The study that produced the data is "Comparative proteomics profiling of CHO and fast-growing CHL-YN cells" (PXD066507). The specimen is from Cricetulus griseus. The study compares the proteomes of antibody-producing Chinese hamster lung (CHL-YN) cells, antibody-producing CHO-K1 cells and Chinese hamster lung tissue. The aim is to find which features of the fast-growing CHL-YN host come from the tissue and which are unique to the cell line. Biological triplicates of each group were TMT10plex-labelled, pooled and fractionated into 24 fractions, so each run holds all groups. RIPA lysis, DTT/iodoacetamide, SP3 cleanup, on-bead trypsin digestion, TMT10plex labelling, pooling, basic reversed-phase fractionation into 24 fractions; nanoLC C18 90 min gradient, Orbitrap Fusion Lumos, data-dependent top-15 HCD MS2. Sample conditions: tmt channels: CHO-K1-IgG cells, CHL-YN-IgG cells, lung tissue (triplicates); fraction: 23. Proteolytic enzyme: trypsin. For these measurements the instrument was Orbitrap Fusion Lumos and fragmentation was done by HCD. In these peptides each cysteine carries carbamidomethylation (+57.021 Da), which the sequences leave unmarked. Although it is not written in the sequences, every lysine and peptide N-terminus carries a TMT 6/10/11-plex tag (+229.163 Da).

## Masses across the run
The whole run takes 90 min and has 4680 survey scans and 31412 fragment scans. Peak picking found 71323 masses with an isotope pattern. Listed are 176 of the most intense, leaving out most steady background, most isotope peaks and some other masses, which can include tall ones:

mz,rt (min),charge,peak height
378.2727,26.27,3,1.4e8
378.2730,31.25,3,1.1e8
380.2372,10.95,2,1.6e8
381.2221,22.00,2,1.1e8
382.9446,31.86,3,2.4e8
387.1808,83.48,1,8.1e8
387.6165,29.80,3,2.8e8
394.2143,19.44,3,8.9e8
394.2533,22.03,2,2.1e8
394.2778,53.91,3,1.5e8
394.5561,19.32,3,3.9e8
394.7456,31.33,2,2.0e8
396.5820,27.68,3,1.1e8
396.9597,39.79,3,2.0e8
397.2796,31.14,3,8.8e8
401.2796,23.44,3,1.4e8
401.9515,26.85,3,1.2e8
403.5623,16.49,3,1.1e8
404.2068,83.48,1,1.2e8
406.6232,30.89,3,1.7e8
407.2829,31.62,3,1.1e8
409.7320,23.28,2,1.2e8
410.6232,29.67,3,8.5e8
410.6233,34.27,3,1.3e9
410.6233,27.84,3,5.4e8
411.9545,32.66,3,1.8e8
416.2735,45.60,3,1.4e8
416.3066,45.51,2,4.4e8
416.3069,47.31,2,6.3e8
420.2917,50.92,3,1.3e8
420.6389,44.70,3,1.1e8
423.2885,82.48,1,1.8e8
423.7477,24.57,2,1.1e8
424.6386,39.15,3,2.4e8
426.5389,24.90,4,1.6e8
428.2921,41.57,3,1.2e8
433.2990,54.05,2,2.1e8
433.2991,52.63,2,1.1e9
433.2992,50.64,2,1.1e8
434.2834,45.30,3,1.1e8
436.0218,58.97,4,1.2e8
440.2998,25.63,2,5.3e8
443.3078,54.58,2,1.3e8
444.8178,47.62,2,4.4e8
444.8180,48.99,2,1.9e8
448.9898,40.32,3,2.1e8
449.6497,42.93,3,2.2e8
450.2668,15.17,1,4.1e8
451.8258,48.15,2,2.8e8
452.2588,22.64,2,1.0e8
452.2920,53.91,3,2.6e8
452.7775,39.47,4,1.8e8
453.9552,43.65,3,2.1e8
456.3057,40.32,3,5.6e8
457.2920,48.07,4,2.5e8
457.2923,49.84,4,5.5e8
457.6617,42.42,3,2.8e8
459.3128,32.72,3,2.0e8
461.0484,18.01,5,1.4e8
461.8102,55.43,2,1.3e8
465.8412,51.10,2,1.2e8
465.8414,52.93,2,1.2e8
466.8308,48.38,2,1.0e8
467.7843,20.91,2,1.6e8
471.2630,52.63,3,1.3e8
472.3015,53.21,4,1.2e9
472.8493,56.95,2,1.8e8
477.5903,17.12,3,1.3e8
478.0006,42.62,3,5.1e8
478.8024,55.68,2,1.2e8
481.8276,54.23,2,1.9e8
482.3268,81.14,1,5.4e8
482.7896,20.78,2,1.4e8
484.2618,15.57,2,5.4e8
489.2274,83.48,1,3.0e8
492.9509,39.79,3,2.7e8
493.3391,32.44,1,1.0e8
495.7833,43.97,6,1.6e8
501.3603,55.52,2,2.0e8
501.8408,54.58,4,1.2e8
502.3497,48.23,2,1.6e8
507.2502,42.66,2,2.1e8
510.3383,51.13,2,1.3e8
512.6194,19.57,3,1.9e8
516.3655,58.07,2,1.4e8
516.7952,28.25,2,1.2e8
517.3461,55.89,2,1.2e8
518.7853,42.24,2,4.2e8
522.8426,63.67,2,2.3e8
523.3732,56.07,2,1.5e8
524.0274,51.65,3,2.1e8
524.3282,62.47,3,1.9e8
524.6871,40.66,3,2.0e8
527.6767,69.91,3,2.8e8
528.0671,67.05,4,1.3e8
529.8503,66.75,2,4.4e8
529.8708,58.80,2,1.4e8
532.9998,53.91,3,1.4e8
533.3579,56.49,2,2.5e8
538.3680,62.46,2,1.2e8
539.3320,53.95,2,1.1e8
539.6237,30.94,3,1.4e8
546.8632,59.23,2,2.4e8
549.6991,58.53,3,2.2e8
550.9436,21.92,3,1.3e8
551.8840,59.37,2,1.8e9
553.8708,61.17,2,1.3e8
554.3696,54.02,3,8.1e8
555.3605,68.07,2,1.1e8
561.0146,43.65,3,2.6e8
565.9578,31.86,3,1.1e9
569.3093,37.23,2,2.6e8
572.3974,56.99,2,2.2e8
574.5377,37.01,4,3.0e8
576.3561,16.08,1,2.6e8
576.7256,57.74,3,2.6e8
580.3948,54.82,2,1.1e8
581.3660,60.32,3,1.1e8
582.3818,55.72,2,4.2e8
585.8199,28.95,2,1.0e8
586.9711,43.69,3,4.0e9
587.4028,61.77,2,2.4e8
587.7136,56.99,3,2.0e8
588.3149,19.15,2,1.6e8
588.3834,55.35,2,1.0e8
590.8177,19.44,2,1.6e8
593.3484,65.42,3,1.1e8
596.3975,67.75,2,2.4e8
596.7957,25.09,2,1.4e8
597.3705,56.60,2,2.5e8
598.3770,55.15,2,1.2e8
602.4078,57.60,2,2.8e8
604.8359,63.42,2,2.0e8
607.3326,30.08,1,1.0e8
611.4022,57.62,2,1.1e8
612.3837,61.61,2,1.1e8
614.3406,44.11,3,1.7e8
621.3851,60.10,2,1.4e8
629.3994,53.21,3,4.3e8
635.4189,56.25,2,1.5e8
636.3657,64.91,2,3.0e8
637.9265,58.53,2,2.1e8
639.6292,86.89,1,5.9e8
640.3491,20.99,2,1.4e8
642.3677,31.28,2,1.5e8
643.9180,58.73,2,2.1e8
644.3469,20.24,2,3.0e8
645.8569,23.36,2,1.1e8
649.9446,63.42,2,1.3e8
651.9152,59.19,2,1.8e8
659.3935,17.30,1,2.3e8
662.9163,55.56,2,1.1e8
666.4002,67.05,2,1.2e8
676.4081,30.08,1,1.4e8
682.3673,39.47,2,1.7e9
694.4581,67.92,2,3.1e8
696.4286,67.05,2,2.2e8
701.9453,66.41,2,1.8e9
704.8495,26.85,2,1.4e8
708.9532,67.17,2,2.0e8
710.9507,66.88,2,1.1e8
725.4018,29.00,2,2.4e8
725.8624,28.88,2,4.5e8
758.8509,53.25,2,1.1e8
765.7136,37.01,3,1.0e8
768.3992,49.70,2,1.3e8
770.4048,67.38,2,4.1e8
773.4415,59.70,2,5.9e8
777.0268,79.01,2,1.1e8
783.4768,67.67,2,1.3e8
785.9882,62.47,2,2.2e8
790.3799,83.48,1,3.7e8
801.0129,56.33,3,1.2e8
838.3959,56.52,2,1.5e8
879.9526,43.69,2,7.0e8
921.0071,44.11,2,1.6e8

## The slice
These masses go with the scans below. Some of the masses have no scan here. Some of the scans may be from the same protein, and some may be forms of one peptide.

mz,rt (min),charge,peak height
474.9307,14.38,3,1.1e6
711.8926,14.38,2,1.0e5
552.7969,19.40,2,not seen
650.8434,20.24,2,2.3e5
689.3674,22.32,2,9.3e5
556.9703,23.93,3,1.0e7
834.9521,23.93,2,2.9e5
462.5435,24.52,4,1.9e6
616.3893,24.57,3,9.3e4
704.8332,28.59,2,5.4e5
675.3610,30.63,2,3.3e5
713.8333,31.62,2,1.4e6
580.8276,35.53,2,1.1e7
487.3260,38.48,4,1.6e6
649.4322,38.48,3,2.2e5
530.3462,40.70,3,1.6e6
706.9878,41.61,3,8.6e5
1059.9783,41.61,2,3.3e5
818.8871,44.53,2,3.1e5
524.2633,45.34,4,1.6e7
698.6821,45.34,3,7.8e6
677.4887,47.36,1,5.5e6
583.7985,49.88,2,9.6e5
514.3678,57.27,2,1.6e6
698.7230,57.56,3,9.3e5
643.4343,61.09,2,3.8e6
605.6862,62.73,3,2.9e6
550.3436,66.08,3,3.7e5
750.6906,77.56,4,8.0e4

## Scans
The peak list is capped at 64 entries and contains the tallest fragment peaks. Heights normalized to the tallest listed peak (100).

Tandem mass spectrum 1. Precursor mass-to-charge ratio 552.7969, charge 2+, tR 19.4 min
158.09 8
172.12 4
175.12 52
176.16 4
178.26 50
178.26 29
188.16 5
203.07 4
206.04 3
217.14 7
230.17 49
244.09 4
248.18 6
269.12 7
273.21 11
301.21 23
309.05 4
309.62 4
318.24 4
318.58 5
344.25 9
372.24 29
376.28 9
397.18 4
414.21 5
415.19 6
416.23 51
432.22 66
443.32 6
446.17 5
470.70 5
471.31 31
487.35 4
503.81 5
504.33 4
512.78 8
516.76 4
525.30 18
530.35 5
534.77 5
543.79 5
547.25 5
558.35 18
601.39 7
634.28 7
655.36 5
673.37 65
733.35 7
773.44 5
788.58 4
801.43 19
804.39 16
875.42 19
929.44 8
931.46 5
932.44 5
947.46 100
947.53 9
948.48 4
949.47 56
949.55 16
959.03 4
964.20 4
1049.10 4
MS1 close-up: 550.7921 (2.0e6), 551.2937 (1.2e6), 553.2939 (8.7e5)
Putative IDs:
  AAVSDQER - 99%
Fragment annotation: 175.12 is y1 | 432.22 is y3 | 547.25 is y4 | 634.28 is y5 | 733.35 is y6 | 804.39 is y7 | 301.21 is b1 | 372.24 is b2 | 471.31 is b3 | 558.35 is b4 | 673.37 is b5 | 801.43 is b6 | 158.09 is y1-17 | 414.21 is y3-18 | 415.19 is y3-17 | 655.36 is b5-18 | 273.21 is a1 | 344.25 is a2 | 443.32 is a3 | 530.35 is a4 | 773.44 is a6 | 543.79 is p-18^2 | 203.07 is int. SD | 244.09 is int. DQ | 230.17 is tag ion

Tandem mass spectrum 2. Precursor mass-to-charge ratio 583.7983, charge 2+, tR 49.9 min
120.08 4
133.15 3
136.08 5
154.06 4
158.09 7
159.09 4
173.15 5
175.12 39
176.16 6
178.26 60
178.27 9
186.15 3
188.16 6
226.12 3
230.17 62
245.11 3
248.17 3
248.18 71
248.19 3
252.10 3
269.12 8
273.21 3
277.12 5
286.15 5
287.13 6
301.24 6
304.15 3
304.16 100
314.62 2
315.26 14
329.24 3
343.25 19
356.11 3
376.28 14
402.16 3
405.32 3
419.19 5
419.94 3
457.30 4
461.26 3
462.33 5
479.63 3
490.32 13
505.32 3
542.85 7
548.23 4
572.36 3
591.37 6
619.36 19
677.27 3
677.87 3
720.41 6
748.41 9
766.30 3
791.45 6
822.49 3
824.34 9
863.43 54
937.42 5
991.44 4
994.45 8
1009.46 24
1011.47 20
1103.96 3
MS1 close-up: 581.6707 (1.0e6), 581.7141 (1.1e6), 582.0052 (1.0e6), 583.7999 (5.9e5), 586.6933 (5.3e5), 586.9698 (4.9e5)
Putative IDs:
  LFEEDER - 99%
Fragment annotation: 175.12 is y1 | 304.16 is y2 | 419.19 is y3 | 548.23 is y4 | 677.27 is y5 | 824.34 is y6 | 343.25 is b1 | 490.32 is b2 | 619.36 is b3 | 748.41 is b4 | 863.43 is b5 | 158.09 is y1-17 | 286.15 is y2-18 | 287.13 is y2-17 | 402.16 is y3-17 | 315.26 is a1 | 462.33 is a2 | 591.37 is a3 | 720.41 is a4 | 277.12 is int. FE | 120.08 is Imm-F | 230.17 is tag ion

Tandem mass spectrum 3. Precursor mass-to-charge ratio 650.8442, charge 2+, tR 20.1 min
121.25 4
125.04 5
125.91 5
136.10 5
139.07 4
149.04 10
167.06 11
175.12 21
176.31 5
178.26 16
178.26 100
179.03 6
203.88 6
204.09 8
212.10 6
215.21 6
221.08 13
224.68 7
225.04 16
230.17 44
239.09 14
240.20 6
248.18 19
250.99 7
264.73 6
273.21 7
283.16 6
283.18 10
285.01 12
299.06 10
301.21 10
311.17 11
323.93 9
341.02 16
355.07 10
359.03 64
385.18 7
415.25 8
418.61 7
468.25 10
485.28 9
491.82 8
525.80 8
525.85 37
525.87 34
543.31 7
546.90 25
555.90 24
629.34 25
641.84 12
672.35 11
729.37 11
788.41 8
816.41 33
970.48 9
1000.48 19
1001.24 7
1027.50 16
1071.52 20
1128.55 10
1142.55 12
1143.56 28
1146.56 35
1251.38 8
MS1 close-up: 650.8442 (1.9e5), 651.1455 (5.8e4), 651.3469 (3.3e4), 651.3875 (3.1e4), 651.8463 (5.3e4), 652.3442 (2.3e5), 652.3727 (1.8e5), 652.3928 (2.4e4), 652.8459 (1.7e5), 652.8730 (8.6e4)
Putative IDs:
  AGGQEGSPGGVR - 99%
Fragment annotation: 175.12 is y1 | 485.28 is y5 | 629.34 is y7 | 1000.48 is y11 | 301.21 is b1 | 415.25 is b3 | 543.31 is b4 | 672.35 is b5 | 729.37 is b6 | 816.41 is b7 | 970.48 is b9 | 1027.50 is b10 | 468.25 is y5-17 | 273.21 is a1 | 788.41 is a7 | 641.84 is p-18^2 | 212.10 is int. PGG | 311.17 is int. PGGV | 230.17 is tag ion

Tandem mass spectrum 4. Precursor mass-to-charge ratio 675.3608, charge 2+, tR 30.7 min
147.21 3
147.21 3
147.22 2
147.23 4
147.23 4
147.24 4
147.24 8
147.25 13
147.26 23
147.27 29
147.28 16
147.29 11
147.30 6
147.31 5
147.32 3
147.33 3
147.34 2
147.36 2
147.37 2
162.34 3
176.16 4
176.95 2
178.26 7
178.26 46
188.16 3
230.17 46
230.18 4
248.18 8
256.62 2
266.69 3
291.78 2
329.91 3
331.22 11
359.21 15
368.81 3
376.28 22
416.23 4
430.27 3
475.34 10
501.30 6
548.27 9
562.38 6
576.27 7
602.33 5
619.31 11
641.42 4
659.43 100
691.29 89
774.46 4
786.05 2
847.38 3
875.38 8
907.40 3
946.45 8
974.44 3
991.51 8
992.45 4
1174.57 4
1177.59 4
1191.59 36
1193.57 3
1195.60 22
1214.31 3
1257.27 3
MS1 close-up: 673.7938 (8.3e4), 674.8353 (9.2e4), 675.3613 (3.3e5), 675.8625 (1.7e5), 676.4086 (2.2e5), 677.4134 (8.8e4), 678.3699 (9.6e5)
Putative IDs:
  EGCDPSVK - 99%
Fragment annotation: 376.28 is y1 | 475.34 is y2 | 562.38 is y3 | 659.43 is y4 | 774.46 is y5 | 991.51 is y7 | 359.21 is b1 | 416.23 is b2 | 576.27 is b3 | 691.29 is b4 | 875.38 is b6 | 974.44 is b7 | 641.42 is y4-18 | 331.22 is a1 | 548.27 is a3 | 847.38 is a6 | 946.45 is a7 | 230.17 is tag ion

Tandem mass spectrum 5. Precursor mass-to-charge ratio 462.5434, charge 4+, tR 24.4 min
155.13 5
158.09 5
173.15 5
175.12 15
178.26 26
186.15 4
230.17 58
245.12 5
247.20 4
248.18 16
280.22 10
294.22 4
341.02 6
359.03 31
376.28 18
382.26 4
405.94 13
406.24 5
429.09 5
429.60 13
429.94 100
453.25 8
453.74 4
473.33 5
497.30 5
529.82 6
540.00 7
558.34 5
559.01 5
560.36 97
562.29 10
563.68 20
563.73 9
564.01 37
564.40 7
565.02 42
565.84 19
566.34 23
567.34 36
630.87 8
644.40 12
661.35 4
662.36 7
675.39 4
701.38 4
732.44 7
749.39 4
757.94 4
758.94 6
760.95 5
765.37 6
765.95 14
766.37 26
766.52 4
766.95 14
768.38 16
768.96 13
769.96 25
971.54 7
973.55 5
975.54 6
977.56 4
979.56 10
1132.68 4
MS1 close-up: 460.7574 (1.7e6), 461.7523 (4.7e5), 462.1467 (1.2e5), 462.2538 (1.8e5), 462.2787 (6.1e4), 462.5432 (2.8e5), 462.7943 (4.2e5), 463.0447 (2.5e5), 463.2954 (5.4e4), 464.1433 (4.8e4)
Putative IDs:
  KGGNKDPSK - 85%
Fragment annotation: 376.28 is y1 | 560.36 is y3 | 675.39 is y4 | 630.87 is y8^2 | 294.22 is b1^2 | 644.40 is b6^2 | 429.94 is b6^3 | 230.17 is tag ion

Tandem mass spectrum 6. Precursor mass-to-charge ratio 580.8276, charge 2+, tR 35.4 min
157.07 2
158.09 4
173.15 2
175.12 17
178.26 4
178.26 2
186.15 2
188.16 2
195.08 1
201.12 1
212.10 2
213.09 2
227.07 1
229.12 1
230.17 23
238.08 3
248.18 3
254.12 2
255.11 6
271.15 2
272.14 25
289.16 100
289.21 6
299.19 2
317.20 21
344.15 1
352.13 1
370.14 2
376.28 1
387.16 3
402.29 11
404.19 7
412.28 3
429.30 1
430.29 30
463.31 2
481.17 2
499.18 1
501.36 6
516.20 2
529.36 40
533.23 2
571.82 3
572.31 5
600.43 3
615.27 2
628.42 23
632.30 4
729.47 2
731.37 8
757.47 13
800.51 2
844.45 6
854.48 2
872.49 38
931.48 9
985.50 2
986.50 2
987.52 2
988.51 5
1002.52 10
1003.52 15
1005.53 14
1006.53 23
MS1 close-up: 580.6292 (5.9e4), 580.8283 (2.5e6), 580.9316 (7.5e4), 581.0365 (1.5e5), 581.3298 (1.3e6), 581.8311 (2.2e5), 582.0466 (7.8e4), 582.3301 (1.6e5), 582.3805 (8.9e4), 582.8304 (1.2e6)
Putative IDs:
  SIVVEDNR - 99%
Fragment annotation: 175.12 is y1 | 289.16 is y2 | 404.19 is y3 | 533.23 is y4 | 632.30 is y5 | 731.37 is y6 | 844.45 is y7 | 317.20 is b1 | 430.29 is b2 | 529.36 is b3 | 628.42 is b4 | 757.47 is b5 | 872.49 is b6 | 158.09 is y1-17 | 271.15 is y2-18 | 272.14 is y2-17 | 387.16 is y3-17 | 516.20 is y4-17 | 615.27 is y5-17 | 412.28 is b2-18 | 854.48 is b6-18 | 289.21 is a1 | 402.29 is a2 | 501.36 is a3 | 600.43 is a4 | 729.47 is a5 | 571.82 is p-18^2 | 572.31 is p-17^2 | 201.12 is int. VE-28 | 229.12 is int. VE | 344.15 is int. VED | 230.17 is tag ion

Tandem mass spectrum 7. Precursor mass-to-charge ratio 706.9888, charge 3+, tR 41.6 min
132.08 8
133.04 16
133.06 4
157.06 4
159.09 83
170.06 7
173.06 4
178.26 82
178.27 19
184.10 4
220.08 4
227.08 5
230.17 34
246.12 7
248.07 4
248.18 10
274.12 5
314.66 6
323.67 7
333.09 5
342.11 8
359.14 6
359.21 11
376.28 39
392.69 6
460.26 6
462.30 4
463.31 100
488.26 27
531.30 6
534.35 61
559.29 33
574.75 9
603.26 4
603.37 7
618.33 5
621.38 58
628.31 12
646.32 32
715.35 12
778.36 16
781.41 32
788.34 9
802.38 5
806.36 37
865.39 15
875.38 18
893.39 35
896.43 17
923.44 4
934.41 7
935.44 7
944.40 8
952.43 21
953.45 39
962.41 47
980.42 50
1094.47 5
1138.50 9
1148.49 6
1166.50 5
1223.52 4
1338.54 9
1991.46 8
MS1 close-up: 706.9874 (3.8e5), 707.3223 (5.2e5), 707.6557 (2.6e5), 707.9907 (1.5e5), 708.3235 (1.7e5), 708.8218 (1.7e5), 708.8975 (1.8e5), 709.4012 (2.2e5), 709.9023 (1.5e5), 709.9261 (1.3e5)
Putative IDs:
  EEASCSSWGDCSASK - 99%
Fragment annotation: 376.28 is y1 | 463.31 is y2 | 534.35 is y3 | 621.38 is y4 | 781.41 is y5 | 896.43 is y6 | 953.45 is y7 | 359.21 is b1 | 488.26 is b2 | 559.29 is b3 | 646.32 is b4 | 806.36 is b5 | 893.39 is b6 | 980.42 is b7 | 1166.50 is b8 | 1223.52 is b9 | 1338.54 is b10 | 603.37 is y4-18 | 935.44 is y7-18 | 628.31 is b4-18 | 788.34 is b5-18 | 875.38 is b6-18 | 962.41 is b7-18 | 1148.49 is b8-18 | 460.26 is a2 | 531.30 is a3 | 618.33 is a4 | 778.36 is a5 | 865.39 is a6 | 952.43 is a7 | 1138.50 is a8 | 173.06 is int. GD | 220.08 is int. SC-28 | 246.12 is int. SW-28 | 248.07 is int. SC | 274.12 is int. SW | 333.09 is int. GDC | 359.14 is int. WGD | 133.04 is Imm-C(cam) | 159.09 is Imm-W | 230.17 is tag ion

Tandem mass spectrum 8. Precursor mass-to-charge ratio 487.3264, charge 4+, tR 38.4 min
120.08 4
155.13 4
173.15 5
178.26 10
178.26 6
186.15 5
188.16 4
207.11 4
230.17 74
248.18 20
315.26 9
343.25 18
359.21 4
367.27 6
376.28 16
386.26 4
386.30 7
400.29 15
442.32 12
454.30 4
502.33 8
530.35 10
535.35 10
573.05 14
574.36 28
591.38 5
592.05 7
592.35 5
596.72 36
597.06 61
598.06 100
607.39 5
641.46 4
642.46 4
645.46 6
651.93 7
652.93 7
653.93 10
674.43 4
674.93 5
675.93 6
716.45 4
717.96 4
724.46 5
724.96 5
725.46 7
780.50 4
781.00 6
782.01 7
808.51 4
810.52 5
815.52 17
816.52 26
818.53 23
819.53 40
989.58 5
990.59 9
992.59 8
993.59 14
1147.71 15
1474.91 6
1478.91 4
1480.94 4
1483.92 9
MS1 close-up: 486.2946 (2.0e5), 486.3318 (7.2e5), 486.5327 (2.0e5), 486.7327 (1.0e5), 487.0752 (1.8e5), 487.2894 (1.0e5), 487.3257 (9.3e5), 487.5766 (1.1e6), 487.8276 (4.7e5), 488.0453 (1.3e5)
Putative IDs:
  LVKPSTEKK - 99%
Fragment annotation: 376.28 is y1 | 367.27 is y2^2 | 1147.71 is y6 | 574.36 is y6^2 | 502.33 is y7^3 | 535.35 is y8^3 | 343.25 is b1 | 442.32 is b2 | 400.29 is b3^2 | 607.39 is b7^2 | 315.26 is a1 | 230.17 is tag ion

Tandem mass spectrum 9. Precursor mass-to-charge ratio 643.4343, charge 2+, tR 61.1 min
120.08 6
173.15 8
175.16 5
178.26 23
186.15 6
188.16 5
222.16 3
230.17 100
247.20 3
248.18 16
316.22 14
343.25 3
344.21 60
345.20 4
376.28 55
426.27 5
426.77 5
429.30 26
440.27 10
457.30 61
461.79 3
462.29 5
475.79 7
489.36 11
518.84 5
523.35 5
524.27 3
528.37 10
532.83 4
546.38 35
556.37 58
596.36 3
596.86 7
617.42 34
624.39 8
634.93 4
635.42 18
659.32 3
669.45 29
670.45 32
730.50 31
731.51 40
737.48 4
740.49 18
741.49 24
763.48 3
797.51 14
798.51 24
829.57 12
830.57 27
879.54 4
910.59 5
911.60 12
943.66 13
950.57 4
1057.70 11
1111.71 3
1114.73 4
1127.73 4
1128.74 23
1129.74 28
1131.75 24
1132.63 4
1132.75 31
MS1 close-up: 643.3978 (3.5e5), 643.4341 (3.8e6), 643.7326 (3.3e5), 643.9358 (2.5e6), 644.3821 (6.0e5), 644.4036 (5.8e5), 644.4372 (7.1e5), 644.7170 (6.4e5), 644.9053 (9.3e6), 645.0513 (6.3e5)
Putative IDs:
  NLVLAGIK - 99%
Fragment annotation: 376.28 is y1 | 489.36 is y2 | 546.38 is y3 | 617.42 is y4 | 730.50 is y5 | 829.57 is y6 | 344.21 is b1 | 457.30 is b2 | 556.37 is b3 | 669.45 is b4 | 740.49 is b5 | 797.51 is b6 | 910.59 is b7 | 440.27 is b2-17 | 316.22 is a1 | 429.30 is a2 | 528.37 is a3 | 230.17 is tag ion

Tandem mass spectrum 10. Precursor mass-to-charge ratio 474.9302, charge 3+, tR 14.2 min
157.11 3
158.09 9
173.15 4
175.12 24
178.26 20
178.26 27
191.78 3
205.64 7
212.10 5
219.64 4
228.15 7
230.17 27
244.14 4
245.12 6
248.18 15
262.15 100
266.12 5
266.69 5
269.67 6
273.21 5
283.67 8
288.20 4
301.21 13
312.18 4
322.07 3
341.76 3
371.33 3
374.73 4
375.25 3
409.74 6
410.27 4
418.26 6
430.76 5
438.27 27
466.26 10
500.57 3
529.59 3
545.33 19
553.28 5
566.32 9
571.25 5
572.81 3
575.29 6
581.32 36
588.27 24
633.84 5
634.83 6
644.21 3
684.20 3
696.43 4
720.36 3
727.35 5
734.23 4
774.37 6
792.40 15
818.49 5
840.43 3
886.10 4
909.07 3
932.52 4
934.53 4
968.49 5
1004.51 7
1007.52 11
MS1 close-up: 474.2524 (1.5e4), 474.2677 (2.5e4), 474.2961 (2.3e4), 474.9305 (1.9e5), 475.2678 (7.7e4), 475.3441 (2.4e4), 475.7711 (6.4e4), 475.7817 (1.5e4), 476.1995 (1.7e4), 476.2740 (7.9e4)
Putative IDs:
  AHQLRPNDSR - 99%
Fragment annotation: 175.12 is y1 | 262.15 is y2 | 588.27 is y5 | 301.21 is b1 | 438.27 is b2 | 219.64 is b2^2 | 566.32 is b3 | 283.67 is b3^2 | 418.26 is b5^2 | 581.32 is b8^2 | 157.11 is y1-18 | 158.09 is y1-17 | 244.14 is y2-18 | 245.12 is y2-17 | 571.25 is y5-17 | 727.35 is y6-17 | 840.43 is y7-17 | 968.49 is y8-17 | 553.28 is y9-17^2 | 818.49 is b5-17 | 409.74 is b5-17^2 | 572.81 is b8-17^2 | 273.21 is a1 | 410.27 is a2 | 212.10 is int. PN | 266.12 is int. HQ | 230.17 is tag ion

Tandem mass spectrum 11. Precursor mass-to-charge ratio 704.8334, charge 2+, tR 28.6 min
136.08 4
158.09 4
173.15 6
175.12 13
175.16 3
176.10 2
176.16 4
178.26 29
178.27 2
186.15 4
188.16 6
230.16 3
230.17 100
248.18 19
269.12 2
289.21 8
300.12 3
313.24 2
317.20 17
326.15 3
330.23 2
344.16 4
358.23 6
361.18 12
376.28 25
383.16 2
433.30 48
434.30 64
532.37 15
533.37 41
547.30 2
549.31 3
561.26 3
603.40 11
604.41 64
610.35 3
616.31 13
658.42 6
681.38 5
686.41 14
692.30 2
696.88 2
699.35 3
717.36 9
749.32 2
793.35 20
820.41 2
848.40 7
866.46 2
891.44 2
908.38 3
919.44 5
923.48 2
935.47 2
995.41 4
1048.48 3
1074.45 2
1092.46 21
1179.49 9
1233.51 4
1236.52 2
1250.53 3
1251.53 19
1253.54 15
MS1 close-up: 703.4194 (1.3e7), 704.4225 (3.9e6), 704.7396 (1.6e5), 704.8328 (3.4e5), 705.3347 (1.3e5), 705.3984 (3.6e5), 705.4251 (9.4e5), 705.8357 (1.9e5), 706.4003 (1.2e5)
Putative IDs:
  SPSDTMAEGER - 99%
Fragment annotation: 175.12 is y1 | 361.18 is y3 | 561.26 is y5 | 692.30 is y6 | 793.35 is y7 | 908.38 is y8 | 995.41 is y9 | 1092.46 is y10 | 317.20 is b1 | 616.31 is b4 | 717.36 is b5 | 848.40 is b6 | 919.44 is b7 | 1048.48 is b8 | 158.09 is y1-17 | 344.16 is y3-17 | 1074.45 is y10-18 | 699.35 is b5-18 | 289.21 is a1 | 820.41 is a6 | 891.44 is a7 | 300.12 is int. PSD | 230.17 is tag ion

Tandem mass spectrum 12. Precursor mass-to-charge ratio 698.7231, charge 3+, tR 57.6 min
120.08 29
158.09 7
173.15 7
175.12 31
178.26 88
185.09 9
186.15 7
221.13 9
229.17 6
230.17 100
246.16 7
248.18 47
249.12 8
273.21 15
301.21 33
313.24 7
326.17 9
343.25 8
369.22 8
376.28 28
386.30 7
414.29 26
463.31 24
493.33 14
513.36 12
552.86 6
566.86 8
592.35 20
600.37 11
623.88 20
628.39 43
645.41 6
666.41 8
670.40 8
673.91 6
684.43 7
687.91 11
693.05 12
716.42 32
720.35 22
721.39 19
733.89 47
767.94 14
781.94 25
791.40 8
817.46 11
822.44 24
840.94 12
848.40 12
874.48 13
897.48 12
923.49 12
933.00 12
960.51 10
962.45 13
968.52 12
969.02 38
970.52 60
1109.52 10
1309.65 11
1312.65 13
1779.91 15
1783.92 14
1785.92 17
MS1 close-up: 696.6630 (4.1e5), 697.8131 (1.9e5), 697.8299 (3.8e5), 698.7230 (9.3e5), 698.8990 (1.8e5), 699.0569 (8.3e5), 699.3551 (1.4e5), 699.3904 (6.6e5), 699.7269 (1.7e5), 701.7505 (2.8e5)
Putative IDs:
  ALVDKFNQGMANTAR - 99%
Fragment annotation: 175.12 is y1 | 246.16 is y2 | 720.35 is y7 | 848.40 is y8 | 962.45 is y9 | 1109.52 is y10 | 733.89 is y11^2 | 791.40 is y12^2 | 840.94 is y13^2 | 897.48 is y14^2 | 301.21 is b1 | 414.29 is b2 | 513.36 is b3 | 628.39 is b4 | 493.33 is b5^2 | 566.86 is b6^2 | 623.88 is b7^2 | 687.91 is b8^2 | 716.42 is b9^2 | 781.94 is b10^2 | 817.46 is b11^2 | 874.48 is b12^2 | 158.09 is y1-17 | 273.21 is a1 | 386.30 is a2 | 693.05 is p-17^3 | 120.08 is Imm-F | 230.17 is tag ion

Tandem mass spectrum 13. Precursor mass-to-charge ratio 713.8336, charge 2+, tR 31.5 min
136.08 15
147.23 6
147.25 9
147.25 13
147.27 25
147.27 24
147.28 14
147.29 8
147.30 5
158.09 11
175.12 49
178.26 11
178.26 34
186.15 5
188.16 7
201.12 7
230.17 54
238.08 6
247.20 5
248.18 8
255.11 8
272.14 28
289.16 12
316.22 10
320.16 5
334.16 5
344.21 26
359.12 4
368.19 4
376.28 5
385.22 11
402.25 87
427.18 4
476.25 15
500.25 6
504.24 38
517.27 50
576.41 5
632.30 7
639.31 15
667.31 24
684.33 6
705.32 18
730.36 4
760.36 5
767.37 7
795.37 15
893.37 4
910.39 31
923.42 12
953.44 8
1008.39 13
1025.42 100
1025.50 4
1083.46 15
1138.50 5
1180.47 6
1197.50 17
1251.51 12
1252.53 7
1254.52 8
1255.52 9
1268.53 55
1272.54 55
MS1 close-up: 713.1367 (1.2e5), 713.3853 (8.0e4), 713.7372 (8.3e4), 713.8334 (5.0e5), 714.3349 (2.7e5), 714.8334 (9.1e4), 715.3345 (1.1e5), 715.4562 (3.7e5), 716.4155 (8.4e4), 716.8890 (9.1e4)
Putative IDs:
  NCYQDDINR - 99%
Fragment annotation: 175.12 is y1 | 289.16 is y2 | 402.25 is y3 | 517.27 is y4 | 632.30 is y5 | 760.36 is y6 | 923.42 is y7 | 1083.46 is y8 | 344.21 is b1 | 504.24 is b2 | 667.31 is b3 | 795.37 is b4 | 910.39 is b5 | 1025.42 is b6 | 1138.50 is b7 | 158.09 is y1-17 | 272.14 is y2-17 | 385.22 is y3-17 | 500.25 is y4-17 | 893.37 is b5-17 | 1008.39 is b6-17 | 316.22 is a1 | 476.25 is a2 | 639.31 is a3 | 767.37 is a4 | 705.32 is p-17^2 | 359.12 is int. QDD | 136.08 is Imm-Y | 230.17 is tag ion

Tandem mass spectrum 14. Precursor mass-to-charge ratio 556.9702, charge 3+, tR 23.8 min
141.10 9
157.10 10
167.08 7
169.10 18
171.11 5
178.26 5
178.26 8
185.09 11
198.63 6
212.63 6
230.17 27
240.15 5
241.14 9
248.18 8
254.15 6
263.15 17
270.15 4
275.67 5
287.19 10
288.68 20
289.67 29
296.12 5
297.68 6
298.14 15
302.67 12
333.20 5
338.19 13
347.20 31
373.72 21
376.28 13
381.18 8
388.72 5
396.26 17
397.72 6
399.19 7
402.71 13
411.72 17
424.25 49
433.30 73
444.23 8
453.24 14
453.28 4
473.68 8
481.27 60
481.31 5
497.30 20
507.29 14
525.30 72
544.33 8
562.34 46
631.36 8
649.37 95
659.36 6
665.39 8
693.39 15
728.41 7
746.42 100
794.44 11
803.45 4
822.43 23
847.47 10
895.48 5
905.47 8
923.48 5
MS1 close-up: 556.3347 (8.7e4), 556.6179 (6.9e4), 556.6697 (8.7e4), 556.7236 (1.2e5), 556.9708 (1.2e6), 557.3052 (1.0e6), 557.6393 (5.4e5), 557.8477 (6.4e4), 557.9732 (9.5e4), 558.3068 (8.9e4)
Putative IDs:
  GHTPAETPSEGK - 99%
Fragment annotation: 376.28 is y1 | 433.30 is y2 | 562.34 is y3 | 649.37 is y4 | 746.42 is y5 | 373.72 is y5^2 | 847.47 is y6 | 287.19 is b1 | 424.25 is b2 | 212.63 is b2^2 | 525.30 is b3 | 263.15 is b3^2 | 693.39 is b5 | 347.20 is b5^2 | 822.43 is b6 | 411.72 is b6^2 | 923.48 is b7 | 544.33 is y3-18 | 631.36 is y4-18 | 728.41 is y5-18 | 507.29 is b3-18 | 254.15 is b3-18^2 | 302.67 is b4-18^2 | 338.19 is b5-18^2 | 402.71 is b6-18^2 | 905.47 is b7-18 | 453.24 is b7-18^2 | 396.26 is a2 | 497.30 is a3 | 665.39 is a5 | 794.44 is a6 | 895.48 is a7 | 141.10 is int. PA-28 | 157.10 is int. PS-28 | 167.08 is int. PS-18 | 169.10 is int. PA | 185.09 is int. PS | 270.15 is int. TPA | 298.14 is int. PAE | 399.19 is int. TPAE | 230.17 is tag ion

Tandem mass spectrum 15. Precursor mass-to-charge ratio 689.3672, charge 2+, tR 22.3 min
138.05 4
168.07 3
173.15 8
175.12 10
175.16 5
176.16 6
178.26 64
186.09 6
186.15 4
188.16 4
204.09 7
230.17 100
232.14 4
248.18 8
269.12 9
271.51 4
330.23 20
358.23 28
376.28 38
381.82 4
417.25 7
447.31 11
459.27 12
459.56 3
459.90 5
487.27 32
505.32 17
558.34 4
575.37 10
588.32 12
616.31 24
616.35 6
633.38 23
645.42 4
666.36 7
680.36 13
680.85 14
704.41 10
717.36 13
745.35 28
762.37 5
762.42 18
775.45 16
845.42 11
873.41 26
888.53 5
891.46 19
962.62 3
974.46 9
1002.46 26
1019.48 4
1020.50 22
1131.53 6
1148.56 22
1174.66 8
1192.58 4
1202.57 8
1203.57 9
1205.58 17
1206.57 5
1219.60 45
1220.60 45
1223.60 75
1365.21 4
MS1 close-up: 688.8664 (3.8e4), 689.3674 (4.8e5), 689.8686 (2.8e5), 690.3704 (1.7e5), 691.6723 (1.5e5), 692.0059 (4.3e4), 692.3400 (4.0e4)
Putative IDs:
  QEEEQEK - 99%
Fragment annotation: 376.28 is y1 | 505.32 is y2 | 633.38 is y3 | 762.42 is y4 | 891.46 is y5 | 1020.50 is y6 | 358.23 is b1 | 487.27 is b2 | 616.31 is b3 | 745.35 is b4 | 873.41 is b5 | 1002.46 is b6 | 616.35 is y3-17 | 330.23 is a1 | 459.27 is a2 | 588.32 is a3 | 717.36 is a4 | 845.42 is a5 | 974.46 is a6 | 680.36 is p-18^2 | 680.85 is p-17^2 | 230.17 is tag ion

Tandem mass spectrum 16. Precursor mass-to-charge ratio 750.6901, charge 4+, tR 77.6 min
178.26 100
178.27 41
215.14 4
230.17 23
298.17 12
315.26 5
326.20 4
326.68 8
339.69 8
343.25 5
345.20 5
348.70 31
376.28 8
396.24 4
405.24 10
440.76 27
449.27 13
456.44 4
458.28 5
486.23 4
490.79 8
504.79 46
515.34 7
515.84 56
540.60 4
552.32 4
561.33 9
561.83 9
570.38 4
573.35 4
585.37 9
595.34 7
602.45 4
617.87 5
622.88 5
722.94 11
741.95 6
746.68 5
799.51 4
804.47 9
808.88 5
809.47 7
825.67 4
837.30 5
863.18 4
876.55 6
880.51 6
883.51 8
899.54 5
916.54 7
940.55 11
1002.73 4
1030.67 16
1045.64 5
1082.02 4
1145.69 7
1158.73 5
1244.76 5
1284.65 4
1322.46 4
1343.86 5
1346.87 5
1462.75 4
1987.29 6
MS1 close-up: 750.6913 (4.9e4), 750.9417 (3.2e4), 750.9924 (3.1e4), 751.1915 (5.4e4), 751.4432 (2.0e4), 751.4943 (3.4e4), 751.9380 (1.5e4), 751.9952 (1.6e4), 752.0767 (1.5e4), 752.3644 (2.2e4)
Putative IDs:
  DIHTLAQLISAYSLVDPEKAK - 99%
Fragment annotation: 376.28 is y1 | 1030.67 is y5 | 515.84 is y5^2 | 1145.69 is y6 | 573.35 is y6^2 | 1244.76 is y7 | 622.88 is y7^2 | 722.94 is y9^2 | 804.47 is y10^2 | 883.51 is y12^2 | 345.20 is b1 | 458.28 is b2 | 595.34 is b3 | 298.17 is b3^2 | 348.70 is b4^2 | 809.47 is b5 | 405.24 is b5^2 | 880.51 is b6 | 440.76 is b6^2 | 504.79 is b7^2 | 561.33 is b8^2 | 617.87 is b9^2 | 339.69 is b4-18^2 | 396.24 is b5-18^2 | 552.32 is b8-18^2 | 215.14 is int. TL | 230.17 is tag ion | 561.83 is b8^2+i
Apparently also in the isolation window: LINLTDILK, charge 2, m/z 750.99; its peaks: 570.38 is b3 | 602.45 is y3 | 899.54 is b6 | 1045.64 is y7 | 1158.73 is y8

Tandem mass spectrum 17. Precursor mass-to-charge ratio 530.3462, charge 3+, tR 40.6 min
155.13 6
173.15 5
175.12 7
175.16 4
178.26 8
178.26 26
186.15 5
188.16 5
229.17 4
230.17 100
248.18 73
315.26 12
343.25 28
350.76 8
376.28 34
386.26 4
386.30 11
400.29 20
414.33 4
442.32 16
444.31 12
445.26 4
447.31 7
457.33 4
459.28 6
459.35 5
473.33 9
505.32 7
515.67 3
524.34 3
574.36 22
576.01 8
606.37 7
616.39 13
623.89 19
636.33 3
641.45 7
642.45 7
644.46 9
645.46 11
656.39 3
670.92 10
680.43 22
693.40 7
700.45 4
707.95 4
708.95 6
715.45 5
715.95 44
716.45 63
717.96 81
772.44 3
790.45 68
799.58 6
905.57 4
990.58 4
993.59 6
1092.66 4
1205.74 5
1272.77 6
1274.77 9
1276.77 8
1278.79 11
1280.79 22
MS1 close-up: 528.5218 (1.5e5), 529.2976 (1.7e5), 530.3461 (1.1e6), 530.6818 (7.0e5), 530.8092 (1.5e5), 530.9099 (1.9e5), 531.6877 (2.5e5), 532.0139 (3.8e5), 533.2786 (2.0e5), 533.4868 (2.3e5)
Compared with scan 8, this peptide measures about 357.26 Da lighter. Shared peaks include scan 8's b1, b2, b3^2 and y1. Shifted by that mass: that scan's y6 to 790.45 (y5 here).
Putative IDs:
  LVKPSTEK - 99%
Fragment annotation: 376.28 is y1 | 505.32 is y2 | 606.37 is y3 | 693.40 is y4 | 790.45 is y5 | 574.36 is y6^2 | 623.89 is y7^2 | 343.25 is b1 | 442.32 is b2 | 799.58 is b3 | 400.29 is b3^2 | 772.44 is y5-18 | 315.26 is a1 | 414.33 is a2 | 524.34 is p-18^3 | 230.17 is tag ion

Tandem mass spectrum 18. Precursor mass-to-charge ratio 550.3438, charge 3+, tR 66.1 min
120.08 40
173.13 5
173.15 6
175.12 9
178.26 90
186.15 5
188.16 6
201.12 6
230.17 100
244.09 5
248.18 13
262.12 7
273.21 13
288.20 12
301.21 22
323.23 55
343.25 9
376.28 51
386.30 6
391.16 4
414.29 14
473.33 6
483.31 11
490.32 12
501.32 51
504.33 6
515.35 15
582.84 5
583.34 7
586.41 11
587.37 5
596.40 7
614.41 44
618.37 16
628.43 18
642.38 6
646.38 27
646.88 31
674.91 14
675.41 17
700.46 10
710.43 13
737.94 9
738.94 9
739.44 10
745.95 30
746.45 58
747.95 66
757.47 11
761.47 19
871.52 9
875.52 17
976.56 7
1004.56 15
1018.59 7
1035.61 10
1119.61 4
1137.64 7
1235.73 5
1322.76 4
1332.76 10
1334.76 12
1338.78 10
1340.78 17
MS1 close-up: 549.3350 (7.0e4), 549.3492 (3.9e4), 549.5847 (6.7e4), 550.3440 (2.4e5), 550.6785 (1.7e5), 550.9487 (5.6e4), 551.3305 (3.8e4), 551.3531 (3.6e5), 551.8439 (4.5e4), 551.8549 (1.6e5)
Putative IDs:
  ALSIFNELRK - 99%
Fragment annotation: 376.28 is y1 | 323.23 is y3^2 | 1035.61 is y6 | 1235.73 is y8 | 618.37 is y8^2 | 674.91 is y9^2 | 301.21 is b1 | 414.29 is b2 | 501.32 is b3 | 614.41 is b4 | 761.47 is b5 | 875.52 is b6 | 1004.56 is b7 | 515.35 is y2-17 | 628.43 is y3-17 | 757.47 is y4-17 | 871.52 is y5-17 | 1018.59 is y6-17 | 483.31 is b3-18 | 596.40 is b4-18 | 273.21 is a1 | 386.30 is a2 | 473.33 is a3 | 586.41 is a4 | 976.56 is a7 | 173.13 is int. LS-28 | 201.12 is int. LS | 244.09 is int. NE | 262.12 is int. FN | 391.16 is int. FNE | 120.08 is Imm-F | 230.17 is tag ion | 675.41 is y9^2+i

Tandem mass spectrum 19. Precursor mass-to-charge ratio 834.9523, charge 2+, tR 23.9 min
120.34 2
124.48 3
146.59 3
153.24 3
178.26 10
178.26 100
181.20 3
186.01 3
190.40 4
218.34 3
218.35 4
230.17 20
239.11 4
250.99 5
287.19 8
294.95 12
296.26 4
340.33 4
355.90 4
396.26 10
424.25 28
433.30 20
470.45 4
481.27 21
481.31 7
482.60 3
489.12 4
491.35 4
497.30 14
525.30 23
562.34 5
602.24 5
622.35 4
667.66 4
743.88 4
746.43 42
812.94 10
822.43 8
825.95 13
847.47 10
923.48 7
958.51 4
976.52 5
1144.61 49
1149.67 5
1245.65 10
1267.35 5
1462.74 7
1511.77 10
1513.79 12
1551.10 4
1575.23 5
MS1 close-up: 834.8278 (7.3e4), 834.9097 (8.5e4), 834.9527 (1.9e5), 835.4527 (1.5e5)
Same neutral mass as scan 14, in a different charge state and at about the same time. Shared peaks include scan 14's b2, b3, b6, b7, y2, y3, y5 and y6.
Putative IDs:
  GHTPAETPSEGK - 99%
Fragment annotation: 433.30 is y2 | 562.34 is y3 | 746.43 is y5 | 847.47 is y6 | 976.52 is y7 | 1144.61 is y9 | 1245.65 is y10 | 287.19 is b1 | 424.25 is b2 | 525.30 is b3 | 622.35 is b4 | 822.43 is b6 | 923.48 is b7 | 958.51 is y7-18 | 396.26 is a2 | 497.30 is a3 | 825.95 is p-18^2 | 239.11 is int. HT | 230.17 is tag ion

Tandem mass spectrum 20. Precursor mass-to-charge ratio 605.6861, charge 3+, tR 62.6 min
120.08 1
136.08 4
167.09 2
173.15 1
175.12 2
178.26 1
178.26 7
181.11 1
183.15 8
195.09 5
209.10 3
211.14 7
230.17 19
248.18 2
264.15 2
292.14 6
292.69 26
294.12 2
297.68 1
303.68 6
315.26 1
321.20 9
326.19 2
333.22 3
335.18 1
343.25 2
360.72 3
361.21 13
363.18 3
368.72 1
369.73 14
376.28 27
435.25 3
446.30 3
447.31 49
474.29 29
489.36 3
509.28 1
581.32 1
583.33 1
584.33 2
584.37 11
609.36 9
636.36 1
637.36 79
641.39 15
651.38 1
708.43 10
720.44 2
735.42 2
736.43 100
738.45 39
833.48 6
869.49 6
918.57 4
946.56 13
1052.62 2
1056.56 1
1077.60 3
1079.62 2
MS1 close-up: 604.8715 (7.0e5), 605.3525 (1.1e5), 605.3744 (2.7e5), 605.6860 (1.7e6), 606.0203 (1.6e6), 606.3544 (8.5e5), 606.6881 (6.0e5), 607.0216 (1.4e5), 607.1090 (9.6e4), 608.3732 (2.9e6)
Putative IDs:
  MLYVPIMPGHAK - 99%
Fragment annotation: 376.28 is y1 | 447.31 is y2 | 584.37 is y3 | 292.69 is y3^2 | 641.39 is y4 | 321.20 is y4^2 | 738.45 is y5 | 369.73 is y5^2 | 869.49 is y6 | 435.25 is y6^2 | 1079.62 is y8 | 361.21 is b1 | 474.29 is b2 | 637.36 is b3 | 736.43 is b4 | 833.48 is b5 | 946.56 is b6 | 1077.60 is b7 | 333.22 is a1 | 446.30 is a2 | 609.36 is a3 | 708.43 is a4 | 918.57 is a6 | 167.09 is int. GH-28 | 181.11 is int. HA-28 | 183.15 is int. PI-28 | 195.09 is int. GH | 209.10 is int. HA | 211.14 is int. PI | 292.14 is int. PGH | 363.18 is int. PGHA | 136.08 is Imm-Y | 230.17 is tag ion

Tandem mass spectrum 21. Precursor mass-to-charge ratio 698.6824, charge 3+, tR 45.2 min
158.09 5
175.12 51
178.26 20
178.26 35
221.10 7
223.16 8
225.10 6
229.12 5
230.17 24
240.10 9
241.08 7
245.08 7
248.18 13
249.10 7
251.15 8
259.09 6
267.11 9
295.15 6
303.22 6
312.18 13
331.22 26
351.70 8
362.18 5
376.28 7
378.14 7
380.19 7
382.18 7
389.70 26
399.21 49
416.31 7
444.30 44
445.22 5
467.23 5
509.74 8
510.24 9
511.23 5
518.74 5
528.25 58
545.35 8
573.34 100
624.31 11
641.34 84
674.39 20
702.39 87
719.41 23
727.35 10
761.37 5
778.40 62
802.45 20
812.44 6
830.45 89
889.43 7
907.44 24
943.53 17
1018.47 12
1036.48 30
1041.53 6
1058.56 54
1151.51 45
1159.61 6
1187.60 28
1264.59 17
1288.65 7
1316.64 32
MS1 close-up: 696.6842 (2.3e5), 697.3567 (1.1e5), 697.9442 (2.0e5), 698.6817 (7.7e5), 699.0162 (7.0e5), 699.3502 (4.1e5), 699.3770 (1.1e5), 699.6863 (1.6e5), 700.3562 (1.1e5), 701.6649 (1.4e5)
Putative IDs:
  TIEEQLDEEHLESHR - 99%
Fragment annotation: 175.12 is y1 | 312.18 is y2 | 399.21 is y3 | 528.25 is y4 | 641.34 is y5 | 778.40 is y6 | 389.70 is y6^2 | 907.44 is y7 | 1036.48 is y8 | 518.74 is y8^2 | 1151.51 is y9 | 1264.59 is y10 | 331.22 is b1 | 444.30 is b2 | 573.34 is b3 | 702.39 is b4 | 830.45 is b5 | 943.53 is b6 | 1058.56 is b7 | 1187.60 is b8 | 1316.64 is b9 | 727.35 is b10^2 | 158.09 is y1-17 | 295.15 is y2-17 | 382.18 is y3-17 | 510.24 is y4-18 | 511.23 is y4-17 | 624.31 is y5-17 | 761.37 is y6-17 | 889.43 is y7-18 | 445.22 is y7-18^2 | 1018.47 is y8-18 | 509.74 is y8-18^2 | 812.44 is b5-18 | 1041.53 is b7-17 | 303.22 is a1 | 416.31 is a2 | 545.35 is a3 | 674.39 is a4 | 802.45 is a5 | 1159.61 is a8 | 1288.65 is a9 | 223.16 is int. HL-28 | 225.10 is int. SH | 229.12 is int. LD | 241.08 is int. EE-18 | 245.08 is int. DE | 249.10 is int. EH-18 | 251.15 is int. HL | 259.09 is int. EE | 267.11 is int. EH | 362.18 is int. EHL-18 | 380.19 is int. EHL | 467.23 is int. HLES | 230.17 is tag ion

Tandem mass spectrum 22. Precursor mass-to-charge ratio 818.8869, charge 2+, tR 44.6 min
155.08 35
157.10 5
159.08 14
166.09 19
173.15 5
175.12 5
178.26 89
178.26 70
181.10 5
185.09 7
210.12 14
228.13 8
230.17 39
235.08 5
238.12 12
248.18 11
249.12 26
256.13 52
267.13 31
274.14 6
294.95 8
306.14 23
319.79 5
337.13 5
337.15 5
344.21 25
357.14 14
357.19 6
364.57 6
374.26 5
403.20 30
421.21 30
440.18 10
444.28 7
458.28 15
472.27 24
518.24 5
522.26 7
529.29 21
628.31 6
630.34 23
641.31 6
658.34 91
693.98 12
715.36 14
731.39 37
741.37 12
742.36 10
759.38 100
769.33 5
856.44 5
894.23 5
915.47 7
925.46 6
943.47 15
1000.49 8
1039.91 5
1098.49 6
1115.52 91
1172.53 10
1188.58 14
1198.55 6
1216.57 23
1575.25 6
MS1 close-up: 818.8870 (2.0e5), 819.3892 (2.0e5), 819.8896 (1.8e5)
Putative IDs:
  NQGETPSGDTPGTF - 99%
Fragment annotation: 166.09 is y1 | 267.13 is y2 | 421.21 is y4 | 522.26 is y5 | 344.21 is b1 | 472.27 is b2 | 529.29 is b3 | 658.34 is b4 | 759.38 is b5 | 856.44 is b6 | 943.47 is b7 | 1000.49 is b8 | 1115.52 is b9 | 1216.57 is b10 | 249.12 is y2-18 | 306.14 is y3-18 | 403.20 is y4-18 | 641.31 is b4-17 | 741.37 is b5-18 | 742.36 is b5-17 | 925.46 is b7-18 | 1098.49 is b9-17 | 1198.55 is b10-18 | 444.28 is a2 | 630.34 is a4 | 731.39 is a5 | 915.47 is a7 | 1188.58 is a10 | 155.08 is int. PG | 157.10 is int. PS-28 | 159.08 is int. GT | 185.09 is int. PS | 238.12 is int. TPG-18 | 256.13 is int. TPG | 357.14 is int. PSGD | 230.17 is tag ion

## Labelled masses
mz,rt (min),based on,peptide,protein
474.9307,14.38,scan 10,AHQLRPNDSR,Cell division cycle protein 23 homolog (A0A8C2MG62)
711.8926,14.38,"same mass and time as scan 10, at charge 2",AHQLRPNDSR,Cell division cycle protein 23 homolog (A0A8C2MG62)
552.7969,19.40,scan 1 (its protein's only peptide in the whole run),AAVSDQER,Ryanodine receptor 2 (G3HNS9) (rests on one peptide)
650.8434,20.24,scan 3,AGGQEGSPGGVR,Rtf1
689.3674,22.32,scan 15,QEEEQEK,Rtf1
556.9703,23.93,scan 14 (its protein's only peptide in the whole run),GHTPAETPSEGK,Bcam (rests on one peptide)
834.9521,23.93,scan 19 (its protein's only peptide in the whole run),GHTPAETPSEGK,Bcam (rests on one peptide)
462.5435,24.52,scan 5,KGGNKDPSK,Cytochrome b5 type B (A0A8C2LQD7)
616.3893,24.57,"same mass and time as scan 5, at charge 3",KGGNKDPSK,Cytochrome b5 type B (A0A8C2LQD7)
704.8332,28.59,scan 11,SPSDTMAEGER,Palm2akap2
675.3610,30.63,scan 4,EGCDPSVK,Cytochrome b5 type B (A0A8C2LQD7)
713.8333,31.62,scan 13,NCYQDDINR,Usp8
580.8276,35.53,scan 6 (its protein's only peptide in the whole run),SIVVEDNR,Timm21 (rests on one peptide)
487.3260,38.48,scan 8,LVKPSTEKK,Uba6
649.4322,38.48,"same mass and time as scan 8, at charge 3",LVKPSTEKK,Uba6
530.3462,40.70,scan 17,LVKPSTEK,Uba6
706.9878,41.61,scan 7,EEASCSSWGDCSASK,Uba6
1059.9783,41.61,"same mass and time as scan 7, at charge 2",EEASCSSWGDCSASK,Uba6
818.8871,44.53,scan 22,NQGETPSGDTPGTF,Cell division cycle protein 23 homolog (A0A8C2MG62)
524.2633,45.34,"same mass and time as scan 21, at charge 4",TIEEQLDEEHLESHR,Palm2akap2
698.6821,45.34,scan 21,TIEEQLDEEHLESHR,Palm2akap2
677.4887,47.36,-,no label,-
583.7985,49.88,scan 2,LFEEDER,Palm2akap2
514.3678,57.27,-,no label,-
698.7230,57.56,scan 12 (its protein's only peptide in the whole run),ALVDKFNQGMANTAR,CRELD2 (rests on one peptide)
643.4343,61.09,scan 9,NLVLAGIK,Uba6
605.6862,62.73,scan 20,MLYVPIMPGHAK,Uba6
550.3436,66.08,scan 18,ALSIFNELRK,Cell division cycle protein 23 homolog (A0A8C2MG62)
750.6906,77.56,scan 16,DIHTLAQLISAYSLVDPEKAK,Srp72

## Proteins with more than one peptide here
- Scans 2, 11 and 21: 3 peptides of A-kinase anchor protein 2 isoform X6 (Palm2akap2, A0A9J7FIZ3). These scans cover residues 550-560, 623-629 and 679-693 of its 1299 residues.
- Scans 3 and 15: 2 peptides of RNA polymerase-associated protein RTF1 homolog (Rtf1, A0A8C2M4A2). These scans cover residues 24-35 and 245-251 of its 712 residues.
- Scans 4 and 5: 2 peptides of Cytochrome b5 type B (LOC113836502, A0A8C2LQD7). These scans cover residues 14-21 and 104-112 of its 147 residues.
- Scans 7, 8, 9, 17 and 20: 5 peptides of Ubiquitin-like modifier-activating enzyme 6 (Uba6, A0A8C2LMY7). These scans cover residues 13-27, 79-86, 992-1003 and 1012-1020 of its 1053 residues.
- Scans 10, 18 and 22: 3 peptides of Cell division cycle protein 23 homolog (A0A8C2MG62). These scans cover residues 300-309, 443-452 and 576-589 of its 615 residues.